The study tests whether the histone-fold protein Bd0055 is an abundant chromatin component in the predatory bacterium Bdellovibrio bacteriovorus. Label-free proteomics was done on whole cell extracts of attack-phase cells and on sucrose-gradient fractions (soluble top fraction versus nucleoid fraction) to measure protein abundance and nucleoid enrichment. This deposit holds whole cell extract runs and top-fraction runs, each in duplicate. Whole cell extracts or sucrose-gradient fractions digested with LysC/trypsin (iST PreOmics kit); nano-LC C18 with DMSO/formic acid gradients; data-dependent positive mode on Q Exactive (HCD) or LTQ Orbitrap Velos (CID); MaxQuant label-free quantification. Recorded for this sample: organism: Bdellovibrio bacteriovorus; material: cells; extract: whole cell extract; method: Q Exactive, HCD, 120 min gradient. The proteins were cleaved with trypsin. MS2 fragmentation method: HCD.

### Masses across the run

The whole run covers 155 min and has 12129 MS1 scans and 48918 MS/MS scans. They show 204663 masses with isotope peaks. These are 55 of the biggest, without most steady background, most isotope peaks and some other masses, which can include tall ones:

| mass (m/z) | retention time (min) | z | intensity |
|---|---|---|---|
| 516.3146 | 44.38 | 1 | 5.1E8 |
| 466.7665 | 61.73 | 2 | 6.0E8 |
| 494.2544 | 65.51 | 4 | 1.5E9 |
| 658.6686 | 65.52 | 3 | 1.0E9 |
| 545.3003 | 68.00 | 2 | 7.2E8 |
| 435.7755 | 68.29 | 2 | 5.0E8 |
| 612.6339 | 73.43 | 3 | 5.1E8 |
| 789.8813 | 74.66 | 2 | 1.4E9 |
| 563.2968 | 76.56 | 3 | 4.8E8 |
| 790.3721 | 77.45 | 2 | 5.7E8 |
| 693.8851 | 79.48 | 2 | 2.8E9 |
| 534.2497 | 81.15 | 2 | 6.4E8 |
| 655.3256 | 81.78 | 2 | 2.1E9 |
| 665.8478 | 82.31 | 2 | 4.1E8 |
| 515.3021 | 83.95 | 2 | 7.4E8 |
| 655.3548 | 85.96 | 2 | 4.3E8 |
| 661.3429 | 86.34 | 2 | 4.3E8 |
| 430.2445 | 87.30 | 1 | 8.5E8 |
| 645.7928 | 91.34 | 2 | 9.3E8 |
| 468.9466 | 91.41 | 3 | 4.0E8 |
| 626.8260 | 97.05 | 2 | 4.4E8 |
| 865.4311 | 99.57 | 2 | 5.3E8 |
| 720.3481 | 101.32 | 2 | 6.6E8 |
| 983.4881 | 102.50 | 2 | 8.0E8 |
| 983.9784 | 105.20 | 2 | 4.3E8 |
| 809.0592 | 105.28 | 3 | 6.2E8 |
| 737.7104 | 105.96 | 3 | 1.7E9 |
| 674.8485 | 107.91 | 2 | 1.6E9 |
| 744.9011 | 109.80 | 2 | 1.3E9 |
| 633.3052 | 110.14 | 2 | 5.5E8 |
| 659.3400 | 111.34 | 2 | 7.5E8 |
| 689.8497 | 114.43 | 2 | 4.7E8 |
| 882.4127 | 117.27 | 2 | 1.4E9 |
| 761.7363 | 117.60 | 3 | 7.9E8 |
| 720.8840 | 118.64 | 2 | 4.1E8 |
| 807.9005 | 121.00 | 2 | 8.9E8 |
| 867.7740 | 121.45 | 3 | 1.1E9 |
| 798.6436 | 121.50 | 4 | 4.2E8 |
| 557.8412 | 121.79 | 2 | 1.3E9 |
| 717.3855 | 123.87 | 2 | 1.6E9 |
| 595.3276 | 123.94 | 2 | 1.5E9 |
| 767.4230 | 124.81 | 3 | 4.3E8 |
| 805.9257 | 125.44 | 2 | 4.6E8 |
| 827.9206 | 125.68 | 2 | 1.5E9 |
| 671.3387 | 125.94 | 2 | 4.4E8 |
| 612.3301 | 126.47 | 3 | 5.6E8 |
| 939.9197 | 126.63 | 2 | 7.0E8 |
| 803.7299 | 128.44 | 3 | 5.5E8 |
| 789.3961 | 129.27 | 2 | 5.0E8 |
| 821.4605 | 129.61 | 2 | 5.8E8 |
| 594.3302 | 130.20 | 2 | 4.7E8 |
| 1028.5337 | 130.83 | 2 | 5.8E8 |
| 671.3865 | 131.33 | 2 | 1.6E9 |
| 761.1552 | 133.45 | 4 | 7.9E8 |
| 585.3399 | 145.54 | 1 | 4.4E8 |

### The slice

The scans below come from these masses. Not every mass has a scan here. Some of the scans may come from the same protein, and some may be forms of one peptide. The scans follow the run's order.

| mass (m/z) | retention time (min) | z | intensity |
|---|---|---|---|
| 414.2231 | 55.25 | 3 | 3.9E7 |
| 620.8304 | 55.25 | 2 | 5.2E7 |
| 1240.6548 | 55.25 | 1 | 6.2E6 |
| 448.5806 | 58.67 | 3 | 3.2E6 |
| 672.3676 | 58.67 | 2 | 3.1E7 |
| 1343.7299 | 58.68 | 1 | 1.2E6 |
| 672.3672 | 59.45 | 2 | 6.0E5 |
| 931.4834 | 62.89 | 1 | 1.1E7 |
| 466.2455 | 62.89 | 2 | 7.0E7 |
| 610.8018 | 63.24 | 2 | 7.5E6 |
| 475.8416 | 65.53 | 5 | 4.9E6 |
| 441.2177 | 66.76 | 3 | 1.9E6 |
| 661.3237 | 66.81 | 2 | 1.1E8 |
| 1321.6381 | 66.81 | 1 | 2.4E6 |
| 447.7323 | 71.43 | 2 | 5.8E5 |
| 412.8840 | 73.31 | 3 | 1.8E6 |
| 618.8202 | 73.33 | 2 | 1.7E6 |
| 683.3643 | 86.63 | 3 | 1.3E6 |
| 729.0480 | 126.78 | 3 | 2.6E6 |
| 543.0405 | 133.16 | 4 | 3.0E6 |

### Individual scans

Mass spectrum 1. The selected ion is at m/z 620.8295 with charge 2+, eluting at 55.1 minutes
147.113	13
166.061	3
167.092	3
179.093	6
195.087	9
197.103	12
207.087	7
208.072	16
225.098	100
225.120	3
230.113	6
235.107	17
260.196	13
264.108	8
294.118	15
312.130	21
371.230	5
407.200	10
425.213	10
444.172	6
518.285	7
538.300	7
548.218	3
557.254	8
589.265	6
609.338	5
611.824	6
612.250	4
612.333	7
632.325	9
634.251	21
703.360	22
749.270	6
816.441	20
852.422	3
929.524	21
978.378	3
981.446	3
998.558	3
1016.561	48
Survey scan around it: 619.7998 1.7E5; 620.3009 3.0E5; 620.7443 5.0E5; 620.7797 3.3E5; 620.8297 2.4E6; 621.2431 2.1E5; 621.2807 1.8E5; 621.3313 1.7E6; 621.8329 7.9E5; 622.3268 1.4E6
Fragment assignments: 147.11 [y1] | 260.20 [y2] | 518.29 [y4] | 632.33 [y5] | 703.36 [y6] | 816.44 [y7] | 929.52 [y8] | 1016.56 [y9] | 225.10 [b2] | 312.13 [b3] | 425.21 [b4] | 538.30 [b5] | 609.34 [b6] | 852.42 [b8] | 371.23 [y3-H2O] | 998.56 [y9-H2O] | 207.09 [b2-H2O] | 294.12 [b3-H2O] | 407.20 [b4-H2O] | 197.10 [a2] | 611.82 [p-H2O(2+)] | 444.17 [internal ANEE]
Rank 1: SHSLIANEELK
Certainty: 99%
Runners-up: n/a
Protein: Serine protein kinase (prkA, Q6MR70)

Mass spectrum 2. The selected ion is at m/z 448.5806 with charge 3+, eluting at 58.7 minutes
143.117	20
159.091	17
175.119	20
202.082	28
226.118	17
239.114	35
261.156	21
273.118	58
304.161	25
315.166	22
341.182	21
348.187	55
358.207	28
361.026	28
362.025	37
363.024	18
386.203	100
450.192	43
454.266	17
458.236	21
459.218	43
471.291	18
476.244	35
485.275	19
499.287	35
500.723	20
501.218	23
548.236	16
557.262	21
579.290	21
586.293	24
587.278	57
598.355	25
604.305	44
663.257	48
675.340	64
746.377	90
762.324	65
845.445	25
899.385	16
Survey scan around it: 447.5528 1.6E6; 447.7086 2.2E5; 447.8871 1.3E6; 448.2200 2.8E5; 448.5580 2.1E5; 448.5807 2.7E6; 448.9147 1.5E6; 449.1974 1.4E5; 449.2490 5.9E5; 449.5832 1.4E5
Fragment assignments: 261.16 [y2] | 348.19 [y3] | 476.24 [y4] | 604.31 [y5] | 675.34 [y6] | 746.38 [y7] | 845.45 [y8] | 315.17 [b3] | 386.20 [b4] | 499.29 [b5] | 598.36 [b6] | 458.24 [y4-H2O] | 459.22 [y4-NH3] | 586.29 [y5-H2O] | 587.28 [y5-NH3] | 358.21 [a4] | 471.29 [a5] | 202.08 [internal SN] | 273.12 [internal SNA]
Rank 1: LSNALVAAQQSNK
Certainty: 99%
Runners-up: n/a
Protein: Serine protein kinase (prkA, Q6MR70)

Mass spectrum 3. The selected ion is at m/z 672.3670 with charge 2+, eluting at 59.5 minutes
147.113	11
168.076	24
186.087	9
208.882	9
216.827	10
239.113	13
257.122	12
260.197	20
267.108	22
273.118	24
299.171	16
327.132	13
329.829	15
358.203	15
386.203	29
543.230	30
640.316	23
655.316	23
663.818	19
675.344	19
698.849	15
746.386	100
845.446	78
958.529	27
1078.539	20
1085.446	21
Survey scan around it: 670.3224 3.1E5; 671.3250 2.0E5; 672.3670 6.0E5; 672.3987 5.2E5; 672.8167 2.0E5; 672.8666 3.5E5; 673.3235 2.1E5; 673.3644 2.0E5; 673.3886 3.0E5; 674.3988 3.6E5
Same neutral mass as scan 2, in a different charge state. Recurring here: scan 2's b4, y6, y7 and y8.
Fragment assignments: 147.11 [y1] | 675.34 [y6] | 746.39 [y7] | 845.45 [y8] | 958.53 [y9] | 386.20 [b4] | 186.09 [internal NA] | 257.12 [internal QQ] | 273.12 [internal SNA] | 299.17 [internal NAL]
Rank 1: LSNALVAAQQSNK
Certainty: 90%
Runners-up: n/a
Protein: Serine protein kinase (prkA, Q6MR70)

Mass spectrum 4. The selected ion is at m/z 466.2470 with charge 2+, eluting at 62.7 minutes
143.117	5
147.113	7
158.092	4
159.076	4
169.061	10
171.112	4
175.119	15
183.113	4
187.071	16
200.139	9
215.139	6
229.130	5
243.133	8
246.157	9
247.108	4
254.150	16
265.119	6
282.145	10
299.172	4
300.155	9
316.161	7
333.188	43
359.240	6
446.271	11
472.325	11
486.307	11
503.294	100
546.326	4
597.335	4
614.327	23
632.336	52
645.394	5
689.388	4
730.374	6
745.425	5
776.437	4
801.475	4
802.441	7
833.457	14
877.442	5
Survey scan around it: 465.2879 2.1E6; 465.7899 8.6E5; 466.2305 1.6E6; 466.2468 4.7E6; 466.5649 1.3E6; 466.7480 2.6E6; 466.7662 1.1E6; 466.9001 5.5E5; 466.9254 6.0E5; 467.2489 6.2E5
Fragment assignments: 175.12 [y1] | 246.16 [y2] | 333.19 [y3] | 446.27 [y4] | 503.29 [y5] | 632.34 [y6] | 745.43 [y7] | 802.44 [y8] | 187.07 [b2] | 300.16 [b3] | 158.09 [y1-NH3] | 229.13 [y2-NH3] | 316.16 [y3-NH3] | 614.33 [y6-H2O] | 169.06 [b2-H2O] | 282.15 [b3-H2O] | 159.08 [a2] | 143.12 [internal GL-CO] | 171.11 [internal GL] | 215.14 [internal LE-CO] | 243.13 [internal LE]
Rank 1: EGLEGISAR
Certainty: 99%
Runners-up: n/a
Protein: Serine protein kinase (prkA, Q6MR70)
Likely co-fragmented peptide: VGMVNTLAK [z=2] - 147.11 [y1] | 546.33 [y5] | 645.39 [y6] | 776.44 [y7] | 833.46 [y8]

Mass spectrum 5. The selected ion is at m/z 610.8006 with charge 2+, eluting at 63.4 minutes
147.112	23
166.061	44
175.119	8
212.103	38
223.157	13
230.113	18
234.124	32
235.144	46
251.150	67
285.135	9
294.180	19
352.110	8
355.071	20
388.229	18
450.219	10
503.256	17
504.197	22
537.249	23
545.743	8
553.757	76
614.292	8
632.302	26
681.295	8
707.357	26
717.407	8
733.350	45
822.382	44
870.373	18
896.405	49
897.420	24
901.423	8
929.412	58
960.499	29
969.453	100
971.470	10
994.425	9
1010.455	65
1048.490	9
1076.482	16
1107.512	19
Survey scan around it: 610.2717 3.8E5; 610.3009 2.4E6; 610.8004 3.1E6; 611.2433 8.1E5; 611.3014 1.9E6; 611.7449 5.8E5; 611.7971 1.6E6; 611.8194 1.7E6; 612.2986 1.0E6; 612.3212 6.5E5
Fragment assignments: 175.12 [y1] | 388.23 [y3] | 503.26 [y4] | 632.30 [y5] | 733.35 [y6] | 896.41 [y7] | 1010.46 [y8] | 1107.51 [y9] | 614.29 [y5-H2O] | 545.74 [y9-NH3(2+)] | 929.41 [b8-H2O]
Rank 1: LPNYTEDNVR
Certainty: 99%
Runners-up: n/a
Protein: Serine protein kinase (prkA, Q6MR70)

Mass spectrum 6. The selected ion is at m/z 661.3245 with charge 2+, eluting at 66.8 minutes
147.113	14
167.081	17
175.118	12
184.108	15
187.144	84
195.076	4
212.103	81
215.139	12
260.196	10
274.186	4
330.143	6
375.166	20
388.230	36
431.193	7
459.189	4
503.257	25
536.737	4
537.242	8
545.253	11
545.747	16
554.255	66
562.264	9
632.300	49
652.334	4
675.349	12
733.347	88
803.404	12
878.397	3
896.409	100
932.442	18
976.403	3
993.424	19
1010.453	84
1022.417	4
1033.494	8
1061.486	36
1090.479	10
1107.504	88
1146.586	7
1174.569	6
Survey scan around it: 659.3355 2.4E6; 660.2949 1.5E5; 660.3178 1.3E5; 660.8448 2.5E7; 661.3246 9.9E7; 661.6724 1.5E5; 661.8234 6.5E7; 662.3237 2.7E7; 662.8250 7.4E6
Relative to scan 5, the neutral mass is about 101.05 Da heavier. Recurring here: scan 5's y1, y3, y4, y5, y6, y7, y8 and y9.
Fragment assignments: 175.12 [y1] | 274.19 [y2] | 388.23 [y3] | 503.26 [y4] | 632.30 [y5] | 733.35 [y6] | 896.41 [y7] | 1010.45 [y8] | 1107.50 [y9] | 554.26 [y9(2+)] | 215.14 [b2] | 878.40 [y7-H2O] | 993.42 [y8-NH3] | 1090.48 [y9-NH3] | 545.25 [y9-H2O(2+)] | 545.75 [y9-NH3(2+)] | 187.14 [a2] | 184.11 [internal PN-CO] | 212.10 [internal PN] | 375.17 [internal PNY]
Rank 1: TLPNYTEDNVR
Certainty: 99%
Runners-up: n/a
Protein: Serine protein kinase (prkA, Q6MR70)

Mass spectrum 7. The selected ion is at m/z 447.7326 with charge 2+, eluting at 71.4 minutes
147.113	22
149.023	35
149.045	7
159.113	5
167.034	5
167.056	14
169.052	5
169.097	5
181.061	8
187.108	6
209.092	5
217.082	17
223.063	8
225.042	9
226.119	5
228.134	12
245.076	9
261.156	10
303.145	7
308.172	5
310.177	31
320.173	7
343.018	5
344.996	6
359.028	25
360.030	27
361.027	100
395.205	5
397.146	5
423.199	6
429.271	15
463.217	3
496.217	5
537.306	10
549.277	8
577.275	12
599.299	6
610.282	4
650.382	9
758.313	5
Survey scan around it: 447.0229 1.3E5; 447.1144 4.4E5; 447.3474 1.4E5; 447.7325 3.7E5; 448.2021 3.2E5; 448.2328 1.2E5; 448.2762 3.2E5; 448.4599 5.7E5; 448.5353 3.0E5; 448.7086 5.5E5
Fragment assignments: 147.11 [y1] | 310.18 [y2] | 537.31 [y4] | 650.38 [y5] | 245.08 [b2] | 217.08 [a2]
Rank 1: DEINIYK
Certainty: 95%
Runners-up: n/a
Protein: Serine protein kinase (prkA, Q6MR70)

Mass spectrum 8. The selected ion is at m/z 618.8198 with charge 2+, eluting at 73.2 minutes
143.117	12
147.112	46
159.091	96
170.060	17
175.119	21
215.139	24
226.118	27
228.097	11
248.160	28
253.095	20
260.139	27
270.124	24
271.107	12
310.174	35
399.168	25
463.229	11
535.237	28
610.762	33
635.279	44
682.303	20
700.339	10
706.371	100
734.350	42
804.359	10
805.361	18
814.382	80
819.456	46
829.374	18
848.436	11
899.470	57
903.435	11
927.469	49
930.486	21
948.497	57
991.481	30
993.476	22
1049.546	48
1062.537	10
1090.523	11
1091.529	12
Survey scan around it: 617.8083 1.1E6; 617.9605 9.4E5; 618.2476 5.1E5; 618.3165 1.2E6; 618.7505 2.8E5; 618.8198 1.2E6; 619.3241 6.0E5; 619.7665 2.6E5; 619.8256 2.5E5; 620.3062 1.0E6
Fragment assignments: 147.11 [y1] | 248.16 [y2] | 310.17 [y7(2+)] | 706.37 [y8] | 819.46 [y9] | 948.50 [y10] | 1049.55 [y11] | 930.49 [y10-H2O] | 270.12 [b2-H2O] | 399.17 [b3-H2O] | 260.14 [a2] | 215.14 [internal IT] | 159.09 [imm W]
Rank 1: WTELSGGSGITK picked at isotope +1
Certainty: 90%
Runners-up: n/a
Likely co-fragmented peptide: WRDEINIYK [z=2] - 700.34 [b5] | 814.38 [b6] | 927.47 [b7] | 1090.52 [b8]

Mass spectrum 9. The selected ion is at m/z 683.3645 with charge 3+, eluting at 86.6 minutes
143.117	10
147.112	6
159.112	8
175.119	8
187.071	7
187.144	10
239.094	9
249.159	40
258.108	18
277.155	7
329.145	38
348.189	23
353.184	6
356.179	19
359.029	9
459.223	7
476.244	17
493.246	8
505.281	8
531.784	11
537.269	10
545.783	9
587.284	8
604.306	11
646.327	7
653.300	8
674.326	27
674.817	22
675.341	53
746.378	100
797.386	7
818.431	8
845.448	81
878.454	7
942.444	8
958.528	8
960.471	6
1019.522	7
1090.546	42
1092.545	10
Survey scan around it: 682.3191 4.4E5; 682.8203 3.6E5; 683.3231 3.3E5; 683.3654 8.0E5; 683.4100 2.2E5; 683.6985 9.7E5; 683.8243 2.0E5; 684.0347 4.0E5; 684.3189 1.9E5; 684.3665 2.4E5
Against scan 2, the neutral mass is about 704.35 Da heavier. The peaks in common include scan 2's y3, y4, y5, y6, y7 and y8. Shifted by that mass: that scan's b3 to 1019.52 (b8 here), b4 to 1090.55 (b9 here).
Fragment assignments: 147.11 [y1] | 348.19 [y3] | 476.24 [y4] | 604.31 [y5] | 675.34 [y6] | 746.38 [y7] | 845.45 [y8] | 958.53 [y9] | 277.16 [b2] | 353.18 [b5(2+)] | 818.43 [b6] | 1019.52 [b8] | 1090.55 [b9] | 545.78 [b9(2+)] | 459.22 [y4-NH3] | 587.28 [y5-NH3] | 537.27 [b9-NH3(2+)] | 249.16 [a2]
Rank 1: YIQDK(cam)LSNALVAAQQSNK
Certainty: 75%
Runners-up: n/a
Protein: Serine protein kinase (prkA, Q6MR70), if the peptide is right

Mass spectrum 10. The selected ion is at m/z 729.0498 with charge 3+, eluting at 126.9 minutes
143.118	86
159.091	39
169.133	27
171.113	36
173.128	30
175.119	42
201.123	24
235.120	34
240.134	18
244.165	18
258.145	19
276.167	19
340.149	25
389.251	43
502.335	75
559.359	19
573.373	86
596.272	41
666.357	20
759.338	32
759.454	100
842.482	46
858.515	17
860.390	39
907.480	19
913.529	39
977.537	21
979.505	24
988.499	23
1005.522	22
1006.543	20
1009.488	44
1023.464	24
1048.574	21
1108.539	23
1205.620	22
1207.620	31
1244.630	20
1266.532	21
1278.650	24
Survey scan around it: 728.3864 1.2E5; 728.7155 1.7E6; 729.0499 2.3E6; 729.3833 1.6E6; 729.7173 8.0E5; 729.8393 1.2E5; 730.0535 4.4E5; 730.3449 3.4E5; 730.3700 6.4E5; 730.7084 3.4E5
Fragment assignments: 175.12 [y1] | 276.17 [y2] | 389.25 [y3] | 502.34 [y4] | 573.37 [y5] | 759.45 [y6] | 977.54 [y8] | 1048.57 [y9] | 171.11 [b2] | 258.15 [b3] | 1207.62 [b12] | 1278.65 [b13] | 913.53 [y8-CH4SO] | 240.13 [b3-H2O] | 143.12 [a2] | 173.13 [internal LS-CO] | 201.12 [internal LS] | 235.12 [internal PH] | 159.09 [imm W]
Rank 1: GLSIAPHTVEMAAM(ox)WAILTR picked at isotope +1
Certainty: 50%
Runners-up: GISIAPHTVEMAAM(ox)WAILTR picked at isotope +1, 50%
Protein: Serine protein kinase (prkA, Q6MR70)

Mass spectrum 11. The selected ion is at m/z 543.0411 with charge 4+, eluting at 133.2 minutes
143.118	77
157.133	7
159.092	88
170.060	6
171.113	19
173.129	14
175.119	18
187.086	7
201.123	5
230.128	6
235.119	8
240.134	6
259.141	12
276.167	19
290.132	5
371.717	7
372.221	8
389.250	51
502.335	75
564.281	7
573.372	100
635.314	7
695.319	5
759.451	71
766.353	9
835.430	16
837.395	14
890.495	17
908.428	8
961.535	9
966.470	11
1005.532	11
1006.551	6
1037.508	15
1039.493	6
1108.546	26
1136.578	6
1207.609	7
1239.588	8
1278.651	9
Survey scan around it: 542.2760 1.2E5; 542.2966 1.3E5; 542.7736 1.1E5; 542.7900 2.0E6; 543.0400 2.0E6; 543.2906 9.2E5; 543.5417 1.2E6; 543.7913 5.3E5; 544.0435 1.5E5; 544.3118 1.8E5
Fragment assignments: 175.12 [y1] | 276.17 [y2] | 389.25 [y3] | 502.34 [y4] | 573.37 [y5] | 759.45 [y6] | 890.50 [y7] | 961.54 [y8] | 171.11 [b2] | 1005.53 [b10] | 1136.58 [b11] | 1207.61 [b12] | 1278.65 [b13] | 259.14 [y2-NH3] | 372.22 [y3-NH3] | 371.72 [y6-NH3(2+)] | 240.13 [b3-H2O] | 143.12 [a2] | 173.13 [internal LS-CO] | 201.12 [internal LS] | 235.12 [internal PH] | 564.28 [internal PHTVE] | 695.32 [internal PHTVEM] | 159.09 [imm W]
Rank 1: GLSIAPHTVEMAAMWAILTR picked at isotope +1
Certainty: 50%
Runners-up: GISIAPHTVEMAAMWAILTR picked at isotope +1, 50%
Protein: Serine protein kinase (prkA, Q6MR70)

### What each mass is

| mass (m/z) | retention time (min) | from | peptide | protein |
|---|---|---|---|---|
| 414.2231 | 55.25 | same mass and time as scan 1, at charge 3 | SHSLIANEELK | prkA |
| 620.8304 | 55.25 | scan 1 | SHSLIANEELK | prkA |
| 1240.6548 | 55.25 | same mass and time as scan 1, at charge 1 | SHSLIANEELK | prkA |
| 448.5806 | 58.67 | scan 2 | LSNALVAAQQSNK | prkA |
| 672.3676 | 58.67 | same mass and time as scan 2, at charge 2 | LSNALVAAQQSNK | prkA |
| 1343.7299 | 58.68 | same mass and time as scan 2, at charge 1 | LSNALVAAQQSNK | prkA |
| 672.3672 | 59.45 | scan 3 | LSNALVAAQQSNK | prkA |
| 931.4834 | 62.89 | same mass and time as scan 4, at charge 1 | EGLEGISAR | prkA |
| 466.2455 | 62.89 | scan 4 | EGLEGISAR | prkA |
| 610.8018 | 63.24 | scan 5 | LPNYTEDNVR | prkA |
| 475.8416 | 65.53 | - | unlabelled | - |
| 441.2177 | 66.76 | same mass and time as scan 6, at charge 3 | TLPNYTEDNVR | prkA |
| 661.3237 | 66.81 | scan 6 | TLPNYTEDNVR | prkA |
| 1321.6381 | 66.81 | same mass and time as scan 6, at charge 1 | TLPNYTEDNVR | prkA |
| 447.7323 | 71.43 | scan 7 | DEINIYK | prkA |
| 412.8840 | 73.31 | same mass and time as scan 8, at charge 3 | WTELSGGSGITK picked at isotope +1 | - |
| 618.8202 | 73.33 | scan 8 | WTELSGGSGITK picked at isotope +1 | - |
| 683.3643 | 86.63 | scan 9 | YIQDK(cam)LSNALVAAQQSNK (uncertain) | prkA, if the peptide is right |
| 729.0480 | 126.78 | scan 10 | GLSIAPHTVEMAAM(ox)WAILTR picked at isotope +1 (I or L uncertain) | prkA |
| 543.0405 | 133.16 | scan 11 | GLSIAPHTVEMAAMWAILTR picked at isotope +1 (I or L uncertain) | prkA |

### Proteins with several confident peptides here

- Scans 1, 2, 3, 4, 5, 6, 7, 10 and 11: 7 peptides of Serine protein kinase (prkA, Q6MR70). These scans cover residues 378-384, 394-413, 435-445, 454-462, 468-480 and 498-508 of its 691 residues. Scan 9 may belong here too.